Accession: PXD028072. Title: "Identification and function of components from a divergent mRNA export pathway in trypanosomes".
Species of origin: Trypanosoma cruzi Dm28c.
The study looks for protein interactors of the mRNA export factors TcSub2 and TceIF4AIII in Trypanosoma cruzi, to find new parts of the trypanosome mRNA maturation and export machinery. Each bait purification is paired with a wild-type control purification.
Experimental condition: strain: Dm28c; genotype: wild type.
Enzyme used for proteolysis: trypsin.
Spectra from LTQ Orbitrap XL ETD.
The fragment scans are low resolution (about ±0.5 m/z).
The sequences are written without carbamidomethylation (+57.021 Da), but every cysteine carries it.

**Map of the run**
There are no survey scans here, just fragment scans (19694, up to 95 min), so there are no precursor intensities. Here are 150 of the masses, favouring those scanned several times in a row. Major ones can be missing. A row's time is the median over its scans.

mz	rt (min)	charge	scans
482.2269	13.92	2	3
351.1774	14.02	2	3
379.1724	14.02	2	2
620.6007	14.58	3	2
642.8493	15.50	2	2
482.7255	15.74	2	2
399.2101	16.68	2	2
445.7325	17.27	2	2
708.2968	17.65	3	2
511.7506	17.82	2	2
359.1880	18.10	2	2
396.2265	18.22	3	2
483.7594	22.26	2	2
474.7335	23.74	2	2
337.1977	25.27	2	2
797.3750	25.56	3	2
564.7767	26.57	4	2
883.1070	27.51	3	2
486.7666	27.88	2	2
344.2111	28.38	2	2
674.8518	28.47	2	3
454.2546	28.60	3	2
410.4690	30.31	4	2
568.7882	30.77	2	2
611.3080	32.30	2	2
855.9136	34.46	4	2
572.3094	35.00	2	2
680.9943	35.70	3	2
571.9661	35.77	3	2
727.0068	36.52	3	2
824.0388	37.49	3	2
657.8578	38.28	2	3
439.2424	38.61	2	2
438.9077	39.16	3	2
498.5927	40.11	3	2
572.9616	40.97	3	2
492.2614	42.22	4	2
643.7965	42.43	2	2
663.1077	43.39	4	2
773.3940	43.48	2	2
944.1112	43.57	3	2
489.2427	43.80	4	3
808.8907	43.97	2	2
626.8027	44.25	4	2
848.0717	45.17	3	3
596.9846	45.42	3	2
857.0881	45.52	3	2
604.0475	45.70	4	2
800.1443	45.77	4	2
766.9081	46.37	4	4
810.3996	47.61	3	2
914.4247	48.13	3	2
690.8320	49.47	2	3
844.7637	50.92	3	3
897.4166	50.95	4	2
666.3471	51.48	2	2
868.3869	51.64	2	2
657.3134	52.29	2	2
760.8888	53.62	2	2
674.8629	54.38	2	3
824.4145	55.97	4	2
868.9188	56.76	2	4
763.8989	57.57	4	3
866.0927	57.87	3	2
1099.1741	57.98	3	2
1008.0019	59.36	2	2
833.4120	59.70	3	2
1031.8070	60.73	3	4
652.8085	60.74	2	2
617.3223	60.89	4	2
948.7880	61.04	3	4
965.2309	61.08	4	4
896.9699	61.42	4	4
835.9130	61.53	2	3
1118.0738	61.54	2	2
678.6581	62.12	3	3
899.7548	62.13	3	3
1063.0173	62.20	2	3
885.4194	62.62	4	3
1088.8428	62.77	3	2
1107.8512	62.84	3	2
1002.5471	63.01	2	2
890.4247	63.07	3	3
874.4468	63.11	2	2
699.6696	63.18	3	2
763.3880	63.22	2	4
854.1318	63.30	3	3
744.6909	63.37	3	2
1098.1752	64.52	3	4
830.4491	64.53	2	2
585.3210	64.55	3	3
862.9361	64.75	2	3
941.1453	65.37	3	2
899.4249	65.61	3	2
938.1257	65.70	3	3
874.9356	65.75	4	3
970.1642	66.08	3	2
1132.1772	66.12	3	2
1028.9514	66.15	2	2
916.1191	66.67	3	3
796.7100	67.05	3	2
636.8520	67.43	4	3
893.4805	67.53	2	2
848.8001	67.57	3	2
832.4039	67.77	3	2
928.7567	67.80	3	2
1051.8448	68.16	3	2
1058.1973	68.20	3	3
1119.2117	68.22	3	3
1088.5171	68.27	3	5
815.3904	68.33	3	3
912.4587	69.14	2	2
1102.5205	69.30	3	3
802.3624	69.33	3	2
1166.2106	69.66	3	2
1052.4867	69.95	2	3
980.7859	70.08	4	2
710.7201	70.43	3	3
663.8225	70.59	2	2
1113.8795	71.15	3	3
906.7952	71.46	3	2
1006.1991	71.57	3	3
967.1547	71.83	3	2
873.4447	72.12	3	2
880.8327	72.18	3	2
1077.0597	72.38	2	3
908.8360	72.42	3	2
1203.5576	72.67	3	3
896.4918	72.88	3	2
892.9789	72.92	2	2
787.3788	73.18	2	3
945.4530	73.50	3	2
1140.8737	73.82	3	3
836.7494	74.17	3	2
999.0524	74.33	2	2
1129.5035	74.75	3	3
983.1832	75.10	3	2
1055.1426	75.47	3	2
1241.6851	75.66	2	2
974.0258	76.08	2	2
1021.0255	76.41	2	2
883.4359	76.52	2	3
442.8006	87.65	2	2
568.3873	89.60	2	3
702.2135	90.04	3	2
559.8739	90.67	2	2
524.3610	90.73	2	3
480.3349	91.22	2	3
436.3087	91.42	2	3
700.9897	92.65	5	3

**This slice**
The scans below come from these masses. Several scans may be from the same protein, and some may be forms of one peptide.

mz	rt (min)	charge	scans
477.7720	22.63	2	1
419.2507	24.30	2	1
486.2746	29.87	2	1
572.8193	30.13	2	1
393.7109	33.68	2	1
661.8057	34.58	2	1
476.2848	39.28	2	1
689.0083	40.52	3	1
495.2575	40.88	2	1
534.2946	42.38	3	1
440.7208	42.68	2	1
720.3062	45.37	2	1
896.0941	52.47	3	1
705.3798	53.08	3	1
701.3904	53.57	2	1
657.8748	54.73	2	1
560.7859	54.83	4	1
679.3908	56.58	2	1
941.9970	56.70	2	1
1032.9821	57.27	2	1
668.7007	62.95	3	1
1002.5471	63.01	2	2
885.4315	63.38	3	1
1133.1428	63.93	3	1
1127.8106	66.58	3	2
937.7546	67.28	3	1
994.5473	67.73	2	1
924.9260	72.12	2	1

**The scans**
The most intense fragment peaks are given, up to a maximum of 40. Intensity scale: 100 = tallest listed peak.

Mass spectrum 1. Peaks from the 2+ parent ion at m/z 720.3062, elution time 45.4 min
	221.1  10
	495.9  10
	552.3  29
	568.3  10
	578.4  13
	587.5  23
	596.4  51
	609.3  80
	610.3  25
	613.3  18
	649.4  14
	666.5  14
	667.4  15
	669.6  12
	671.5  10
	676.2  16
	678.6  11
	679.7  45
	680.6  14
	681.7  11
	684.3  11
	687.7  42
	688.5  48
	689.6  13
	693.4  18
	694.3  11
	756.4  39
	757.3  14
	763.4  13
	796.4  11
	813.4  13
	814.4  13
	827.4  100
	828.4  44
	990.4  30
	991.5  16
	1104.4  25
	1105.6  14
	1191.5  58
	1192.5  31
Proposed sequence: no reliable match

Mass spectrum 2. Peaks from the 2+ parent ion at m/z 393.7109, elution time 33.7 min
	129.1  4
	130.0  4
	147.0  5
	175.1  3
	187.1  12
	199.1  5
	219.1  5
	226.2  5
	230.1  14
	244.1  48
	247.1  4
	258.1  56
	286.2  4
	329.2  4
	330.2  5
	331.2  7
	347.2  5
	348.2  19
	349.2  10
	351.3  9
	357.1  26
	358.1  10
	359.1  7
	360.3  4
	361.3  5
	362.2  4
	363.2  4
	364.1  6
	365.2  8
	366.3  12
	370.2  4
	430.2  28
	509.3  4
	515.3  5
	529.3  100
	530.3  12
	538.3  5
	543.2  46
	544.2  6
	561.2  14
Proposed sequence: AWVADPK (0.99)
Protein: dolichyl-diphosphooligosaccharide--protein glycotransferase (C4B63_15g15, A0A2V2VM99)
Peak identities: 129.1: y1-H2O, 130.0: y1-NH3, 147.0: y1, 226.2: y2-H2O, 230.1: a2, 244.1: y2, 258.1: b2, 329.2: a3, 357.1: b3, 430.2: y4, 529.3: y5, 530.3: y5 13C, 543.2: b5, 544.2: b5 13C

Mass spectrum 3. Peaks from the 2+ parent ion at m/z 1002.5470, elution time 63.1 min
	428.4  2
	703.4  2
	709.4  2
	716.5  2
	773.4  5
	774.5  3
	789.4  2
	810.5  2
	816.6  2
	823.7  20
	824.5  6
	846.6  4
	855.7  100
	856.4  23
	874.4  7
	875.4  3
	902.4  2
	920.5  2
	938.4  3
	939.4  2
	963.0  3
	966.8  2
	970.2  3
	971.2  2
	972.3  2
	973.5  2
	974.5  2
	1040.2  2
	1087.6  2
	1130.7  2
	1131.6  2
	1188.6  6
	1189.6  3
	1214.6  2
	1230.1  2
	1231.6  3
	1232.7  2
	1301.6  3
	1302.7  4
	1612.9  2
Proposed sequence: FFPPTIITNVTPTM(+15.99)PIAK (0.99)
Protein: Aldehyde dehydrogenase (TCDM_02137, V5BX52)
Peak identities: 773.4: y7, 774.5: y7 13C, 855.7: y16²⁺, 874.4: y8, 875.4: y8 13C, 973.5: y9, 974.5: y9 13C, 1130.7: b10, 1188.6: y11, 1189.6: y11 13C, 1231.6: b11, 1232.7: b11 13C, 1301.6: y12

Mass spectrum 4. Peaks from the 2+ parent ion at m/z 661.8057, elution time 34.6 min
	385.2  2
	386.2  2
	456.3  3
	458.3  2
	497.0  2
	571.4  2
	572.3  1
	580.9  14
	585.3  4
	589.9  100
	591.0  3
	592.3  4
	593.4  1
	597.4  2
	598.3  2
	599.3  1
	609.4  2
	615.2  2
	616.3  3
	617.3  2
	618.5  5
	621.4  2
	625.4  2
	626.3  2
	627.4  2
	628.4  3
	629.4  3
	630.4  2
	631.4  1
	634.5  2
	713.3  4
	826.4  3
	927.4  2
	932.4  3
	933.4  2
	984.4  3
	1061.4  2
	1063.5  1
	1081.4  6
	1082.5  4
Proposed sequence: SGPPGTIQCYDK (0.99)
Protein: Aldehyde dehydrogenase (TCDM_02137, V5BX52)
Peak identities: 580.9: y10-H2O²⁺, 585.3: y4, 589.9: y10²⁺, 592.3: b7-H2O, 593.4: b7-H2O 13C, 618.5: y11²⁺, 713.3: y5, 826.4: y6, 927.4: y7, 984.4: y8, 1061.4: b10, 1063.5: y9-H2O, 1081.4: y9, 1082.5: y9 13C

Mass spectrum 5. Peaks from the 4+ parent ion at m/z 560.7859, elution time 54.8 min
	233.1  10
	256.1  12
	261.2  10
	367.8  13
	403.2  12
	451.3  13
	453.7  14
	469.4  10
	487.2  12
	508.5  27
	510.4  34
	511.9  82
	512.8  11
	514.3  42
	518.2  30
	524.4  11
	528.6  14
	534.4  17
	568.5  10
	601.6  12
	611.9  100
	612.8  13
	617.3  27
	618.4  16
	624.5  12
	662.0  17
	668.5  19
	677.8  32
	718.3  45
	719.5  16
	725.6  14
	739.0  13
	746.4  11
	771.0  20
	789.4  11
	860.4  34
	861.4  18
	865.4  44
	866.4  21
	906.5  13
Proposed sequence: unidentified

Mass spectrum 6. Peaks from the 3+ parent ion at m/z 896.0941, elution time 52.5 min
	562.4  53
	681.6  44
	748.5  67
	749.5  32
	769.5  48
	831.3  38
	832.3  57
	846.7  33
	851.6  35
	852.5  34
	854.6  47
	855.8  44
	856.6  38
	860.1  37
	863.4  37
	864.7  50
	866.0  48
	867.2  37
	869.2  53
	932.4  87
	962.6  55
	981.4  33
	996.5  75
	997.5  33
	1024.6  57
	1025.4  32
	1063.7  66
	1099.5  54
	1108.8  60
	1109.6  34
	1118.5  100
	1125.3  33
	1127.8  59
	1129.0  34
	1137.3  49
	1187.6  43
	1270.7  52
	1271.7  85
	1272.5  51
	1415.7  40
Proposed sequence: ALTQGPASQGLYDLGAM(+15.99)TM(+15.99)GESSIQK (0.90)
Protein: Aldehyde dehydrogenase (TCDM_02137, V5BX52)
Peak identities: 562.4: y5, 748.5: y7, 749.5: y7 13C, 832.3: y15²⁺, 854.6: b9, 981.4: y18²⁺, 996.5: y9, 997.5: y9 13C, 1024.6: b11 or y19²⁺, 1108.8: y21²⁺, 1137.3: y22²⁺, 1187.6: b12, 1270.7: b25²⁺, 1271.7: y12, 1272.5: y12 13C, 1415.7: b14

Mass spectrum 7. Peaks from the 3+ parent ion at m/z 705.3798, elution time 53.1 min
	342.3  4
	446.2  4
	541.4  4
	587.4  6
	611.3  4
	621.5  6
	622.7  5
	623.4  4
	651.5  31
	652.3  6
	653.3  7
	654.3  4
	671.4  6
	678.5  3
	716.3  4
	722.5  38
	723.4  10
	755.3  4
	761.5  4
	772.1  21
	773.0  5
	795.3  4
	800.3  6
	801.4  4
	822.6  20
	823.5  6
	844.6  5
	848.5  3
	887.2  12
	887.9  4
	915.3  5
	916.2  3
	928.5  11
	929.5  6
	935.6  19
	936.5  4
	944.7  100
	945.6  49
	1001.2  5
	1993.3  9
Proposed sequence: LIDETVAAGAILVCGGKPSSR (0.99)
Protein: Aldehyde dehydrogenase (TCDM_02137, V5BX52)
Peak identities: 342.3: b3, 446.2: y4, 587.4: y11²⁺, 651.5: y13²⁺, 653.3: b6-H2O, 722.5: y15²⁺, 772.1: y16²⁺, 795.3: b8-H2O, 822.6: y17²⁺, 848.5: y8, 887.2: y18²⁺, 935.6: y19-H2O²⁺, 944.7: y19²⁺, 1001.2: y20²⁺

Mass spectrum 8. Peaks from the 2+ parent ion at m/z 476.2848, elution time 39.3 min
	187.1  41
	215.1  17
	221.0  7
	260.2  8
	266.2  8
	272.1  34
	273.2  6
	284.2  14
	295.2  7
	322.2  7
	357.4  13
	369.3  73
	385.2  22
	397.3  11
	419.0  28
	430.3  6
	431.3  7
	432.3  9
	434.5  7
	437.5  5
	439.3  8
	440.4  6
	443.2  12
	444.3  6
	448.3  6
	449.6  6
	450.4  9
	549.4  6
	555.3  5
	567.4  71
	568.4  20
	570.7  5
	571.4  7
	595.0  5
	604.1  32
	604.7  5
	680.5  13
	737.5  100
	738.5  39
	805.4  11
Proposed sequence: DVGLVAIHK (0.99)
Protein: Aldehyde dehydrogenase (TCDM_02137, V5BX52)
Peak identities: 187.1: a2, 215.1: b2, 266.2: y2-H2O, 272.1: b3, 284.2: y2, 369.3: y7²⁺, 385.2: b4, 397.3: y3, 419.0: y8²⁺, 549.4: y5-H2O, 555.3: b6, 567.4: y5, 568.4: y5 13C, 680.5: y6, 737.5: y7, 738.5: y7 13C, 805.4: b8

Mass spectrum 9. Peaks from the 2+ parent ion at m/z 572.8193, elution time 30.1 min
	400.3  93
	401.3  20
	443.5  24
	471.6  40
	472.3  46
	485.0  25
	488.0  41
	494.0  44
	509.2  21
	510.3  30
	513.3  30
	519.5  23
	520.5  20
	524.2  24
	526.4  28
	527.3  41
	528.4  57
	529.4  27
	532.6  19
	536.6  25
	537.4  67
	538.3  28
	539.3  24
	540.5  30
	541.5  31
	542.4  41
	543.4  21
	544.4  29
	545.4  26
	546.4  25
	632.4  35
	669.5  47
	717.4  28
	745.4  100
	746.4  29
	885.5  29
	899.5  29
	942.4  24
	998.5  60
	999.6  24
Proposed sequence: ASTTDRIPGVK (0.99)
Protein: Aldehyde dehydrogenase (TCDM_02137, V5BX52)
Peak identities: 400.3: y4, 401.3: y4 13C, 443.5: y8²⁺, 494.0: y9²⁺, 513.3: y5, 537.4: y10²⁺, 632.4: b6, 669.5: y6, 717.4: a7, 745.4: b7, 746.4: b7 13C, 885.5: y8, 899.5: b9, 998.5: b10, 999.6: b10 13C

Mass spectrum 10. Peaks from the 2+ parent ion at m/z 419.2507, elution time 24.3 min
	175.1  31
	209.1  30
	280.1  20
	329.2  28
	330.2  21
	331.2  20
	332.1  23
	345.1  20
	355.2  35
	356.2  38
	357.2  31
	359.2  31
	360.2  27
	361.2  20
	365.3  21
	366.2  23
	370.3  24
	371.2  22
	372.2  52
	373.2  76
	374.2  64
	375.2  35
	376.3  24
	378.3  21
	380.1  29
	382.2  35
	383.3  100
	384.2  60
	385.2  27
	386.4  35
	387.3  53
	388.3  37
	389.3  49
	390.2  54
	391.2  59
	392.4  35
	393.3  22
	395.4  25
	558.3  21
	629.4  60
Proposed sequence: AHALLGQK (0.65); AHARRAR (0.15)
The evidence is split between these peptides.
Protein: N-acetyltransferase subunit Nat1 (TCDM_01100, V5DRE7), if the peptide is right
Peak identities for the leading candidate: 209.1: b2, 280.1: b3, 332.1: y3, 558.3: y5, 629.4: y6

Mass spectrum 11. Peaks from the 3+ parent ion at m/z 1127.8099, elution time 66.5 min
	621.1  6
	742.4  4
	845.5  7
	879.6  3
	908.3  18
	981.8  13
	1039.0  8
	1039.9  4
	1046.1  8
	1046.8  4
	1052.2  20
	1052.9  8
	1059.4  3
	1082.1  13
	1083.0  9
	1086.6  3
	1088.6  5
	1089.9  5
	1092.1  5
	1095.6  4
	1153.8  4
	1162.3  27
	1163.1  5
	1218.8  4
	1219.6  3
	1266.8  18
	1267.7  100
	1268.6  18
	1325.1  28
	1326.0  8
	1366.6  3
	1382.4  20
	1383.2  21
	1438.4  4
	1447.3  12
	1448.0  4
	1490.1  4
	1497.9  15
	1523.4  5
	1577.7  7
Proposed sequence: DICTEDDPLCSNFGFEDYDLSRPTPMMR (0.90)
Protein: dolichyl-diphosphooligosaccharide--protein glycotransferase (C4B63_15g15, A0A2V2VM99)
Peak identities: 879.6: y14²⁺, 908.3: y15²⁺, 981.8: y16²⁺, 1052.2: y26³⁺, 1059.4: b9, 1082.1: y18²⁺, 1088.6: y9, 1162.3: y19²⁺, 1218.8: y20²⁺, 1266.8: y21²⁺, 1366.6: y11, 1382.4: y23²⁺

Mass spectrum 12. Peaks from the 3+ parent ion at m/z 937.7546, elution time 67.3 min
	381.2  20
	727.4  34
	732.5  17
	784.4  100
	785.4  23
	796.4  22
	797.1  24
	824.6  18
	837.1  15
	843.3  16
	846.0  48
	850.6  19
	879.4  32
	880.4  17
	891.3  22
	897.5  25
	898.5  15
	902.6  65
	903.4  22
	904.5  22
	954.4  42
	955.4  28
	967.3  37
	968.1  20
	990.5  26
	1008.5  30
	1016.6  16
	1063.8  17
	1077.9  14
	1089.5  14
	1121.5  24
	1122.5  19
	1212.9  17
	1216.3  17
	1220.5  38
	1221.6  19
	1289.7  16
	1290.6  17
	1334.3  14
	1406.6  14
Proposed sequence: FSTDEEAVEIVNACEYGLGSCVFSK (0.99)
Protein: Aldehyde dehydrogenase (TCDM_02137, V5BX52)
Peak identities: 381.2: y3, 727.4: y6, 784.4: y7, 785.4: y7 13C, 796.4: y14²⁺, 837.1: y15-H2O²⁺, 846.0: y15²⁺, 879.4: b8, 880.4: b8 13C, 897.5: y8, 898.5: y8 13C, 902.6: y16²⁺, 954.4: y9, 955.4: y9 13C, 967.3: y17²⁺, 1008.5: b9, 1016.6: y18²⁺, 1121.5: b10, 1122.5: b10 13C, 1216.3: b22²⁺, 1220.5: b11, 1221.6: b11 13C, 1289.7: b23²⁺, 1406.6: y12

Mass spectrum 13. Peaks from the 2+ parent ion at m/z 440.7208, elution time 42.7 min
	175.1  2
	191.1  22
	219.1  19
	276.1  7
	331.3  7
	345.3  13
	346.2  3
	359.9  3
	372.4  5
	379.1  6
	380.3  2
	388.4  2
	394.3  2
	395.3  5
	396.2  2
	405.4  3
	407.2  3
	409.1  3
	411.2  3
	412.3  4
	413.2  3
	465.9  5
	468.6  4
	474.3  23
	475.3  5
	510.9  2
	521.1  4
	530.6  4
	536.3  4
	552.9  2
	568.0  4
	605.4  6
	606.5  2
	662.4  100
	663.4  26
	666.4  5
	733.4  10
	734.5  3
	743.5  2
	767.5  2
Proposed sequence: FAGMEGLR (0.99)
Protein: Aldehyde dehydrogenase (TCDM_02137, V5BX52)
Peak identities: 175.1: y1, 191.1: a2, 219.1: b2, 276.1: b3, 345.3: y3, 407.2: b4, 474.3: y4, 475.3: y4 13C, 536.3: b5, 605.4: y5, 606.5: y5 13C, 662.4: y6, 663.4: y6 13C, 733.4: y7, 734.5: y7 13C

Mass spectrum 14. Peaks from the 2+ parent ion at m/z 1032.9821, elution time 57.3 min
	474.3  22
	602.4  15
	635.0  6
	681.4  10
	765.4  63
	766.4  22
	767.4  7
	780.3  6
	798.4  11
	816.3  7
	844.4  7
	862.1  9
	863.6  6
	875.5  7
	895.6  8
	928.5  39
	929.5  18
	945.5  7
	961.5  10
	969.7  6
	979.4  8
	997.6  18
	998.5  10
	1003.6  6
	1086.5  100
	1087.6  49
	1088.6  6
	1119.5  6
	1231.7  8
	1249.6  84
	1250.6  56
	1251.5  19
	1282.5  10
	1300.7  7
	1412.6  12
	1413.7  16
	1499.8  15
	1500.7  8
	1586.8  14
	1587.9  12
Proposed sequence: VSEYSSYYASYYQSIVR (0.99)
Protein: Aldehyde dehydrogenase (TCDM_02137, V5BX52)
Peak identities: 474.3: y4, 602.4: y5, 765.4: y6, 766.4: y6 13C, 798.4: b7-H2O, 816.3: b7, 875.5: y14²⁺, 928.5: y7, 929.5: y7 13C, 961.5: b8-H2O, 979.4: b8, 1086.5: y9, 1087.6: y9 13C, 1119.5: b10-H2O, 1231.7: y10-H2O, 1249.6: y10, 1250.6: y10 13C, 1282.5: b11-H2O, 1300.7: b11, 1412.6: y11, 1499.8: y12, 1500.7: y12 13C, 1586.8: y13, 1587.9: y13 13C

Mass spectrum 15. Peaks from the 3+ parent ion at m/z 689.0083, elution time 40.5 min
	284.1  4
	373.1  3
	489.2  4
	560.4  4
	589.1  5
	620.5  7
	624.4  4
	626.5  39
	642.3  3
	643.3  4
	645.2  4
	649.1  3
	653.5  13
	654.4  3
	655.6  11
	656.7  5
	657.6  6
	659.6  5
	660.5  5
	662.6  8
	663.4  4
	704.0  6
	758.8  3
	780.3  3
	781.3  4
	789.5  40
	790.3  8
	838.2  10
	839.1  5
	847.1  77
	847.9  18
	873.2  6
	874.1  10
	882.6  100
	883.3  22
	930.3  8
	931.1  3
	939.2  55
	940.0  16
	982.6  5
Proposed sequence: TSLADGNTWNHEHIATIGK (0.99)
Protein: dolichyl-diphosphooligosaccharide--protein glycotransferase (C4B63_15g15, A0A2V2VM99)
Peak identities: 284.1: b3-H2O, 373.1: b4, 489.2: y5, 560.4: y10²⁺, 626.5: y17³⁺, 642.3: b7-NH3, 653.5: y11²⁺, 655.6: y18³⁺ or b12-NH3²⁺, 704.0: y12²⁺, 789.5: y14²⁺, 838.2: y15-H2O²⁺, 847.1: y15²⁺, 882.6: y16²⁺, 930.3: y17-H2O²⁺ or y17-NH3²⁺, 939.2: y17²⁺, 982.6: y18²⁺

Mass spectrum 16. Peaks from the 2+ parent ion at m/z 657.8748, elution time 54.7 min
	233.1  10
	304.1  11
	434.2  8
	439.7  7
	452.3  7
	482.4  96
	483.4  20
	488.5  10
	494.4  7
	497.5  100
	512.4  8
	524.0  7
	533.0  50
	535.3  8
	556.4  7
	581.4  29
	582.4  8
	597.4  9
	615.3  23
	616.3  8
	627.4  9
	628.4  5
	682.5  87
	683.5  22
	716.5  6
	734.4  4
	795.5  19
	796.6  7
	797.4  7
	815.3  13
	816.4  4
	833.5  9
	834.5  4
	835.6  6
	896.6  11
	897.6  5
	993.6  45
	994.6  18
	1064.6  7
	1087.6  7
Proposed sequence: YSAPTITVPLPR (0.99)
Protein: Aldehyde dehydrogenase (TCDM_02137, V5BX52)
Peak identities: 233.1: b2-H2O, 304.1: b3-H2O, 482.4: y4, 483.4: y4 13C, 488.5: y9-H2O²⁺, 497.5: y9²⁺, 524.0: y10-H2O²⁺, 533.0: y10²⁺, 581.4: y5, 582.4: y5 13C, 615.3: b6-H2O, 616.3: b6-H2O 13C, 682.5: y6, 683.5: y6 13C, 716.5: b7-H2O, 734.4: b7, 795.5: y7, 796.6: y7 13C, 833.5: b8, 834.5: b8 13C, 896.6: y8, 897.6: y8 13C, 993.6: y9, 994.6: y9 13C, 1064.6: y10

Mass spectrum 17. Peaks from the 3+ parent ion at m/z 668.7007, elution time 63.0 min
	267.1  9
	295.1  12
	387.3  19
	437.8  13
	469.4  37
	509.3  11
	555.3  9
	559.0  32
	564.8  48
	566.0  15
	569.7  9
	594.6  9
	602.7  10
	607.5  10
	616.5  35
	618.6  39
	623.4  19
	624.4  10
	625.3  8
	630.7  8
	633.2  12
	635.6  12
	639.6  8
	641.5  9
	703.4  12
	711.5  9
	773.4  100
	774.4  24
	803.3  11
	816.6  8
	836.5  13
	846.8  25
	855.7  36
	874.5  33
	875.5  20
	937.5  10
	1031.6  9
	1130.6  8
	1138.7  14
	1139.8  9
Same neutral mass as scan 3, at another charge and at about the same time. The peaks in common include scan 3's b10, y7, y8 and y16²⁺.
Proposed sequence: FFPPTIITNVTPTM(+15.99)PIAK (0.90)
Protein: Aldehyde dehydrogenase (TCDM_02137, V5BX52)
Peak identities: 267.1: a2, 295.1: b2, 387.3: y7²⁺, 437.8: y8²⁺, 607.5: b11-H2O²⁺, 616.5: b11²⁺, 703.4: b6, 773.4: y7, 774.4: y7 13C, 816.6: b7, 855.7: y16²⁺, 874.5: y8, 875.5: y8 13C, 1031.6: b9, 1130.6: b10

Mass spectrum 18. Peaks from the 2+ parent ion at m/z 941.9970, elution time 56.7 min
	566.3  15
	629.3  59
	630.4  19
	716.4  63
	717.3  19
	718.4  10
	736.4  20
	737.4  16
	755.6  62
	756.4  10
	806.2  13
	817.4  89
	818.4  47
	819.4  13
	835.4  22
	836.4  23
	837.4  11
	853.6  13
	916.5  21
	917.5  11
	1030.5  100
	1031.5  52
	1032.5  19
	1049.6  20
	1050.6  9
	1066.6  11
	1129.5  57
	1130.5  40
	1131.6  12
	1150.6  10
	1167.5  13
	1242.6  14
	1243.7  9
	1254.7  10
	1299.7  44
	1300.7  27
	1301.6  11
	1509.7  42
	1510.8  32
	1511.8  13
Proposed sequence: GTNTPIGLVNVTSPDELR (0.99)
Protein: Aldehyde dehydrogenase (TCDM_02137, V5BX52)
Peak identities: 566.3: b6-H2O, 629.3: y5, 630.4: y5 13C, 716.4: y6, 717.3: y6 13C, 736.4: b8-H2O, 755.6: y14²⁺, 806.2: y15²⁺, 817.4: y7, 818.4: y7 13C, 835.4: b9-H2O, 836.4: b9-NH3, 837.4: b9-NH3 13C, 853.6: b9, 916.5: y8, 917.5: y8 13C, 1030.5: y9, 1031.5: y9 13C, 1049.6: b11-NH3, 1050.6: b11-NH3 13C, 1066.6: b11, 1129.5: y10, 1130.5: y10 13C, 1150.6: b12-NH3, 1167.5: b12, 1242.6: y11, 1243.7: y11 13C, 1254.7: b13, 1299.7: y12, 1300.7: y12 13C, 1509.7: y14, 1510.8: y14 13C

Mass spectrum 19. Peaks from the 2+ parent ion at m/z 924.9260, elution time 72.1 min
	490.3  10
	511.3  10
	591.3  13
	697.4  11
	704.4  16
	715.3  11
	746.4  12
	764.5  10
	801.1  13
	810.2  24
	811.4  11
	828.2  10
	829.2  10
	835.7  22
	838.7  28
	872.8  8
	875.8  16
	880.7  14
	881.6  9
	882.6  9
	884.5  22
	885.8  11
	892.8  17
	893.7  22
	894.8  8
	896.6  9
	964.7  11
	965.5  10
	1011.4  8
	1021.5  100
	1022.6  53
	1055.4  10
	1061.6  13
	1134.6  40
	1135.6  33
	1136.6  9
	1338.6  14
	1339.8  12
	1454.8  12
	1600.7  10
Proposed sequence: TM(+15.99)M(+15.99)DGFLGEMLTTLEK (0.99)
Protein: Aldehyde dehydrogenase (TCDM_02137, V5BX52)
Peak identities: 490.3: y4, 511.3: y9²⁺ or b4, 591.3: y5, 697.4: b6-H2O, 704.4: y6, 715.3: b6, 801.1: y14²⁺, 810.2: b7-H2O, 811.4: b7-H2O 13C, 828.2: b7, 1021.5: y9, 1022.6: y9 13C, 1134.6: y10, 1135.6: y10 13C, 1338.6: y12, 1339.8: y12 13C, 1600.7: y14

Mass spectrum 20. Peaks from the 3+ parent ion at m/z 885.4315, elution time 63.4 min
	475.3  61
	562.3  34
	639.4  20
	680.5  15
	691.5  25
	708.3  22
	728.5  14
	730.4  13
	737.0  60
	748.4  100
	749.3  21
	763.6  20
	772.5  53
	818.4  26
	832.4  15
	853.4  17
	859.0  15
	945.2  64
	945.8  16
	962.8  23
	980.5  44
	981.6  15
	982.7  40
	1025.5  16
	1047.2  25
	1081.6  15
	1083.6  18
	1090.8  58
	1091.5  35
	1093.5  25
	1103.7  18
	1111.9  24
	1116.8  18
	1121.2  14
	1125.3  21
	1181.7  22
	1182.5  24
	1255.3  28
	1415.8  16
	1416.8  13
Against scan 6, this peptide measures about 31.99 Da lighter. The peaks in common include that scan's b14, y5 and y7. Shifted by that mass, divided by the ion's charge: that scan's y22²⁺ to 1121.2.
Proposed sequence: ALTQGPASQGLYDLGAMTMGESSIQK (0.90)
Protein: Aldehyde dehydrogenase (TCDM_02137, V5BX52)
Peak identities: 475.3: y4, 562.3: y5, 639.4: b7, 691.5: y6, 708.3: b14²⁺ or b8-H2O, 730.4: y7-H2O, 737.0: b15²⁺, 748.4: y7, 749.3: y7 13C, 763.6: b16-H2O²⁺, 772.5: b16²⁺, 945.2: b19-H2O²⁺, 980.5: y9, 981.6: y9 13C, 982.7: b20²⁺, 1047.2: b21²⁺, 1081.6: b22-H2O²⁺, 1083.6: y21-H2O²⁺, 1090.8: b22²⁺, 1093.5: y10-H2O, 1121.2: y22²⁺, 1125.3: b23-H2O²⁺, 1181.7: b24-H2O²⁺, 1182.5: y11, 1415.8: b14, 1416.8: b14 13C

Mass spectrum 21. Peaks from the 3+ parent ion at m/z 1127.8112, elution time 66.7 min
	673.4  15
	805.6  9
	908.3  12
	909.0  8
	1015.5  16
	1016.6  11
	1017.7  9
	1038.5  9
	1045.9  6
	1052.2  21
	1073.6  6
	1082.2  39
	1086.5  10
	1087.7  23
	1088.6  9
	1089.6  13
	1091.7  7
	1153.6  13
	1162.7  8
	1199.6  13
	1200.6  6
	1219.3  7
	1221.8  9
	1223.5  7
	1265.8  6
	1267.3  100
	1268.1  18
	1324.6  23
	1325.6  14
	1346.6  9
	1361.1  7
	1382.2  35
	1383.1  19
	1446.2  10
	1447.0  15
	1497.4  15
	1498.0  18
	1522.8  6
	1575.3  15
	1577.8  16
The same precursor as scan 11 and at about the same time. Shared peaks include that scan's y15²⁺, y18²⁺, y21²⁺ and y23²⁺.
Proposed sequence: DICTEDDPLCSNFGFEDYDLSRPTPMMR (0.90)
Protein: dolichyl-diphosphooligosaccharide--protein glycotransferase (C4B63_15g15, A0A2V2VM99)
Peak identities: 908.3: y15²⁺, 1038.5: y17²⁺, 1082.2: y18²⁺, 1089.6: y27³⁺ or b18²⁺, 1267.3: y21²⁺, 1324.6: y22²⁺, 1382.2: y23²⁺, 1447.0: y24²⁺, 1497.4: y25²⁺

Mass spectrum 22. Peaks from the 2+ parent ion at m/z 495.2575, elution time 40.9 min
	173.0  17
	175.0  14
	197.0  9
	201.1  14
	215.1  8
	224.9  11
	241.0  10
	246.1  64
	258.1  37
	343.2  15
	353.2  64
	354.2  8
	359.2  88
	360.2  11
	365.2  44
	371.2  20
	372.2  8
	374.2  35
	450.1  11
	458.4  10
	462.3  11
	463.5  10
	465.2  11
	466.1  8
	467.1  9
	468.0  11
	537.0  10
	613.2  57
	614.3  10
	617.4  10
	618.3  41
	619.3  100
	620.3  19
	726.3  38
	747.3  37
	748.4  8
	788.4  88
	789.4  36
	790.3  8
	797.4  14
Proposed sequence: EIQEMLAR (0.99)
Protein: dolichyl-diphosphooligosaccharide--protein glycotransferase (C4B63_15g15, A0A2V2VM99)
Peak identities: 175.0: y1, 215.1: a2, 246.1: y2, 343.2: a3, 353.2: b3-H2O, 354.2: b3-H2O 13C, 359.2: y3, 360.2: y3 13C, 371.2: b3, 374.2: y6²⁺, 613.2: b5-H2O, 614.3: b5-H2O 13C, 619.3: y5, 620.3: y5 13C, 726.3: b6-H2O, 747.3: y6, 748.4: y6 13C, 797.4: b7-H2O

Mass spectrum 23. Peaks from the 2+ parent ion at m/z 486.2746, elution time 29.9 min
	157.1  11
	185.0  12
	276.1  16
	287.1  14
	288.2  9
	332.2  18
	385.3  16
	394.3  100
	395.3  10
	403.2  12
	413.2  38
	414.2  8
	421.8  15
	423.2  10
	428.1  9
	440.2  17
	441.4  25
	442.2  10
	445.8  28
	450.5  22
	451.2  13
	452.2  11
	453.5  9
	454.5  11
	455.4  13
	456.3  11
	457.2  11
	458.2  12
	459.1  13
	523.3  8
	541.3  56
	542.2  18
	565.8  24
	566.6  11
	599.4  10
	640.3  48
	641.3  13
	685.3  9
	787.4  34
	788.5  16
Proposed sequence: ALFVQHTR (0.99)
Protein: dolichyl-diphosphooligosaccharide--protein glycotransferase (C4B63_15g15, A0A2V2VM99)
Peak identities: 157.1: a2, 185.0: b2, 276.1: y2, 332.2: b3, 394.3: y6²⁺, 403.2: a4, 413.2: y3, 414.2: y3 13C, 523.3: y4-H2O, 541.3: y4, 640.3: y5, 641.3: y5 13C, 787.4: y6, 788.5: y6 13C

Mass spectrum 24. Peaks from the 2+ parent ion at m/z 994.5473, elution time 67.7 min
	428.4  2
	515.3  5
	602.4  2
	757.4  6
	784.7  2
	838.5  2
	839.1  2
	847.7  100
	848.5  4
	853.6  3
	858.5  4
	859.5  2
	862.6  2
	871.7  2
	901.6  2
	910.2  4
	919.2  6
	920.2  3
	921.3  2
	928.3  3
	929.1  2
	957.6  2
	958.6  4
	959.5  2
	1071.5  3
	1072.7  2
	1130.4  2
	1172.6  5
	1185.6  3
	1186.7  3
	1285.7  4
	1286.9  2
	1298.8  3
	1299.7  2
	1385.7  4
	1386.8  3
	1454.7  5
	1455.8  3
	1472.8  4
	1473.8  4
Compared with scan 3, the neutral mass is about 16.00 Da lighter. Shifted by that mass, divided by the ion's charge: scan 3's y7 to 757.4, y8 to 858.5, y11 to 1172.6, y12 to 1285.7, y16²⁺ to 847.7.
Proposed sequence: FFPPTIITNVTPTMPIAK (0.98)
Protein: Aldehyde dehydrogenase (TCDM_02137, V5BX52)
Peak identities: 428.4: y4, 757.4: y7, 838.5: y16-H2O²⁺, 847.7: y16²⁺, 858.5: y8, 859.5: y8 13C, 1071.5: y10, 1072.7: y10 13C, 1172.6: y11, 1285.7: y12

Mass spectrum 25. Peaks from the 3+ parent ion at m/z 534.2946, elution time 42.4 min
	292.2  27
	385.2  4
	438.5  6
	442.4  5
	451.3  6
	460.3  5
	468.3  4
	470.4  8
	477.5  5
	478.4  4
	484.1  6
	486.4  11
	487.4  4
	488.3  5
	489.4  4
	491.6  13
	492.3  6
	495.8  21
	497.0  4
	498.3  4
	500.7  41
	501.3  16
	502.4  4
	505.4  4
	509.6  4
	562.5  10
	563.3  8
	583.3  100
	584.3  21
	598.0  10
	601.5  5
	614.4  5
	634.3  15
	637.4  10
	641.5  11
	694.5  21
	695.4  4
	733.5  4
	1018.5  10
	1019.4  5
Proposed sequence: TKFDAAPSTVPLTPR (0.99)
Protein: Aldehyde dehydrogenase (TCDM_02137, V5BX52)
Peak identities: 292.2: y5²⁺, 451.3: b9-H2O²⁺, 460.3: b9²⁺, 468.3: y4-H2O, 486.4: y4, 487.4: y4 13C, 492.3: b4, 500.7: y14³⁺ or b10-H2O²⁺, 583.3: y5, 584.3: y5 13C, 634.3: b6, 1018.5: b10, 1019.4: b10 13C

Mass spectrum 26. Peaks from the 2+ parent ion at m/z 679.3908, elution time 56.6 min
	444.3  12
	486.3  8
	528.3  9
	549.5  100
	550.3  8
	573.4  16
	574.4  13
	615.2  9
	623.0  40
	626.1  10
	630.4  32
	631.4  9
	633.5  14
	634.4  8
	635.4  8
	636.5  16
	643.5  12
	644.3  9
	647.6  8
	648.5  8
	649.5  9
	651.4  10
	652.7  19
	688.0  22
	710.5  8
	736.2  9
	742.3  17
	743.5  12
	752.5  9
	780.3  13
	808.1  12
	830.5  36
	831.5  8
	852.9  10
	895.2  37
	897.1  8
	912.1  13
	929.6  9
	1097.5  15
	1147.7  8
Proposed sequence: FLPAVSLGEPISK (0.99)
Protein: Uncharacterized protein (TCDM_05635, V5AYG0)
Peak identities: 444.3: y4, 528.3: b5, 549.5: y11²⁺, 573.4: y5, 630.4: y6, 631.4: y6 13C, 710.5: b7-H2O, 743.5: y7, 830.5: y8, 831.5: y8 13C, 929.6: y9, 1097.5: y11

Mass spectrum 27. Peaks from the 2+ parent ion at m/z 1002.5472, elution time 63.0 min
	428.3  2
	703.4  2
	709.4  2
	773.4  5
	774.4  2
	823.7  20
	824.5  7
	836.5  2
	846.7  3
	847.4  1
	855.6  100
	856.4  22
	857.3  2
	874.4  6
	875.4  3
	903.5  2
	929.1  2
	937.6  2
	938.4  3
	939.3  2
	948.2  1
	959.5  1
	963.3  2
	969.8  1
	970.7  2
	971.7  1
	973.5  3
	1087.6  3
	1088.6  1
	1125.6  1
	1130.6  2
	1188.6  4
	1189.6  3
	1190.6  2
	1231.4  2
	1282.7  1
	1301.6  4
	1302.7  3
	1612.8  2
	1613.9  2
Same precursor as scan 3 and at about the same time. The peaks in common include scan 3's b10, y7, y8, y9, y11, y12 and y16²⁺.
Proposed sequence: FFPPTIITNVTPTM(+15.99)PIAK (0.99)
Protein: Aldehyde dehydrogenase (TCDM_02137, V5BX52)
Peak identities: 428.3: y4, 703.4: b6, 773.4: y7, 774.4: y7 13C, 855.6: y16²⁺, 874.4: y8, 875.4: y8 13C, 973.5: y9, 1087.6: y10, 1088.6: y10 13C, 1130.6: b10, 1188.6: y11, 1189.6: y11 13C, 1301.6: y12, 1302.7: y12 13C

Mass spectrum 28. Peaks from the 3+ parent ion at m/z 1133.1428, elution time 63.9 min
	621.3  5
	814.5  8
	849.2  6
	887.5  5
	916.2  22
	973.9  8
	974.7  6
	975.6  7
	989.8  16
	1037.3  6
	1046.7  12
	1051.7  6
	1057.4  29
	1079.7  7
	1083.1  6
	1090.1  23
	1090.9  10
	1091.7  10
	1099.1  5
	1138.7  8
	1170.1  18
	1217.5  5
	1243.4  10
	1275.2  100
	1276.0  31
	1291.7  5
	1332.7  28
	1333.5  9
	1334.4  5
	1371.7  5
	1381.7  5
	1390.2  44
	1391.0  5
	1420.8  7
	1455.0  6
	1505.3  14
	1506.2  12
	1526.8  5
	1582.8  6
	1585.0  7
Proposed sequence: DICTEDDPLCSNFGFEDYDLSRPTPM(+15.99)MR (0.45); DICTEDDPLCSNFGFEDYDLSRPTPMM(+15.99)R (0.45)
Too few site-determining ions to place the modification firmly.
Protein: dolichyl-diphosphooligosaccharide--protein glycotransferase (C4B63_15g15, A0A2V2VM99)
Peak identities for the leading candidate: 849.2: b7, 916.2: y15²⁺, 989.8: y16²⁺, 1046.7: y17²⁺, 1057.4: y26³⁺, 1090.1: y18²⁺ or b18²⁺, 1138.7: b19-H2O²⁺, 1170.1: y19²⁺, 1217.5: y20-H2O²⁺, 1275.2: y21²⁺, 1332.7: y22²⁺, 1390.2: y23²⁺, 1420.8: b12, 1505.3: y25²⁺

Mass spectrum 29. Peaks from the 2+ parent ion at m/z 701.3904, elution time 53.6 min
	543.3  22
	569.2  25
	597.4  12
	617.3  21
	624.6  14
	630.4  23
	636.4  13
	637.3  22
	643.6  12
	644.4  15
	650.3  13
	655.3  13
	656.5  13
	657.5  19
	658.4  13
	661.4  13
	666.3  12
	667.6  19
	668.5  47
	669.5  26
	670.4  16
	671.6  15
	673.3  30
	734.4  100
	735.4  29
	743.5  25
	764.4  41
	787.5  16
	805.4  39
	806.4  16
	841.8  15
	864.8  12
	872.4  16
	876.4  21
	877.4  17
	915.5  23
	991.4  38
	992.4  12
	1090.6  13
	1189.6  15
Proposed sequence: VIVVDAAPLYEGR (0.99)
Protein: Translation initiation factor eIF2B subunit delta (TCDM_08044, V5BHQ4)
Peak identities: 597.4: b6, 637.3: y5, 650.3: b7-H2O, 668.5: b7, 669.5: b7 13C, 734.4: y6, 735.4: y6 13C, 805.4: y7, 806.4: y7 13C, 876.4: y8, 991.4: y9, 992.4: y9 13C, 1090.6: y10, 1189.6: y11

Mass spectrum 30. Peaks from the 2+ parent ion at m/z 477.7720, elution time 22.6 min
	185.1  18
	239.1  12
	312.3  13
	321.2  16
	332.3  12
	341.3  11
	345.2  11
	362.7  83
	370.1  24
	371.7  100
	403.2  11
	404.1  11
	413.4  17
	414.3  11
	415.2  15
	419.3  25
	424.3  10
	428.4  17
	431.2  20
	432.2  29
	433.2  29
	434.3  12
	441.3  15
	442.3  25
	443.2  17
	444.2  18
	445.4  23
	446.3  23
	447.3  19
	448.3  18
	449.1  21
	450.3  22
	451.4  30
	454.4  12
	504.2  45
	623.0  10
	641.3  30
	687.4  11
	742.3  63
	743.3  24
Proposed sequence: VITHTVER (0.90)
Protein: Aldehyde dehydrogenase (TCDM_02137, V5BX52)
Peak identities: 185.1: a2, 321.2: y5²⁺, 362.7: y6-H2O²⁺, 371.7: y6²⁺, 403.2: y3, 428.4: y7²⁺, 433.2: b4-H2O, 451.4: b4, 504.2: y4, 641.3: y5, 742.3: y6, 743.3: y6 13C

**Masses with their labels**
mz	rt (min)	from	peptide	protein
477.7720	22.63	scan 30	VITHTVER	Aldehyde dehydrogenase (V5BX52)
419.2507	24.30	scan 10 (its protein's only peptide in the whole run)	AHALLGQK (uncertain)	N-acetyltransferase subunit Nat1 (V5DRE7), if the peptide is right (rests on one peptide)
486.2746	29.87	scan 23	ALFVQHTR	dolichyl-diphosphooligosaccharide--protein glycotransferase (A0A2V2VM99)
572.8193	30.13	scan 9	ASTTDRIPGVK	Aldehyde dehydrogenase (V5BX52)
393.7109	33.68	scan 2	AWVADPK	dolichyl-diphosphooligosaccharide--protein glycotransferase (A0A2V2VM99)
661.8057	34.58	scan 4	SGPPGTIQCYDK	Aldehyde dehydrogenase (V5BX52)
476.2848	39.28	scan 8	DVGLVAIHK	Aldehyde dehydrogenase (V5BX52)
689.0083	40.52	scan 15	TSLADGNTWNHEHIATIGK	dolichyl-diphosphooligosaccharide--protein glycotransferase (A0A2V2VM99)
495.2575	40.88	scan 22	EIQEMLAR	dolichyl-diphosphooligosaccharide--protein glycotransferase (A0A2V2VM99)
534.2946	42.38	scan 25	TKFDAAPSTVPLTPR	Aldehyde dehydrogenase (V5BX52)
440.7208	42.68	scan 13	FAGMEGLR	Aldehyde dehydrogenase (V5BX52)
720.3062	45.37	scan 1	not assigned	-
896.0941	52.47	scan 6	ALTQGPASQGLYDLGAM(+15.99)TM(+15.99)GESSIQK	Aldehyde dehydrogenase (V5BX52)
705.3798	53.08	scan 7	LIDETVAAGAILVCGGKPSSR	Aldehyde dehydrogenase (V5BX52)
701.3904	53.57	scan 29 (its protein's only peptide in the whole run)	VIVVDAAPLYEGR	Translation initiation factor eIF2B subunit delta (V5BHQ4) (rests on one peptide)
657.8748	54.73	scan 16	YSAPTITVPLPR	Aldehyde dehydrogenase (V5BX52)
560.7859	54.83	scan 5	not assigned	-
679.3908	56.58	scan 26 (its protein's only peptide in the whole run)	FLPAVSLGEPISK	Uncharacterized protein (V5AYG0) (rests on one peptide)
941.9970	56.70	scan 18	GTNTPIGLVNVTSPDELR	Aldehyde dehydrogenase (V5BX52)
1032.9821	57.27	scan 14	VSEYSSYYASYYQSIVR	Aldehyde dehydrogenase (V5BX52)
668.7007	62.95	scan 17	FFPPTIITNVTPTM(+15.99)PIAK	Aldehyde dehydrogenase (V5BX52)
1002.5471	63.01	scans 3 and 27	FFPPTIITNVTPTM(+15.99)PIAK	Aldehyde dehydrogenase (V5BX52)
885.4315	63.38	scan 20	ALTQGPASQGLYDLGAMTMGESSIQK	Aldehyde dehydrogenase (V5BX52)
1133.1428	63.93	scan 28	DICTEDDPLCSNFGFEDYDLSRPTPM(+15.99)MR (site uncertain)	dolichyl-diphosphooligosaccharide--protein glycotransferase (A0A2V2VM99)
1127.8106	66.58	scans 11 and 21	DICTEDDPLCSNFGFEDYDLSRPTPMMR	dolichyl-diphosphooligosaccharide--protein glycotransferase (A0A2V2VM99)
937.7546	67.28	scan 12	FSTDEEAVEIVNACEYGLGSCVFSK	Aldehyde dehydrogenase (V5BX52)
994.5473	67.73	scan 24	FFPPTIITNVTPTMPIAK	Aldehyde dehydrogenase (V5BX52)
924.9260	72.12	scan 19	TM(+15.99)M(+15.99)DGFLGEMLTTLEK	Aldehyde dehydrogenase (V5BX52)

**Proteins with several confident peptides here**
- Scans 2, 11, 15, 21, 22, 23 and 28: 5 peptides of dolichyl-diphosphooligosaccharide--protein glycotransferase (C4B63_15g15, A0A2V2VM99). These scans cover residues 388-395, 626-644, 691-718, 765-771 and 792-799 of its 832 residues.
- Scans 3, 4, 6, 7, 8, 9, 12, 13, 14, 16, 17, 18, 19, 20, 24, 25, 27 and 30: 14 peptides of Aldehyde dehydrogenase (TCDM_02137, V5BX52). These scans cover residues 24-88, 138-153, 171-179, 222-238, 357-382, 386-424, 437-461, 505-512 and 519-529 of its 562 residues.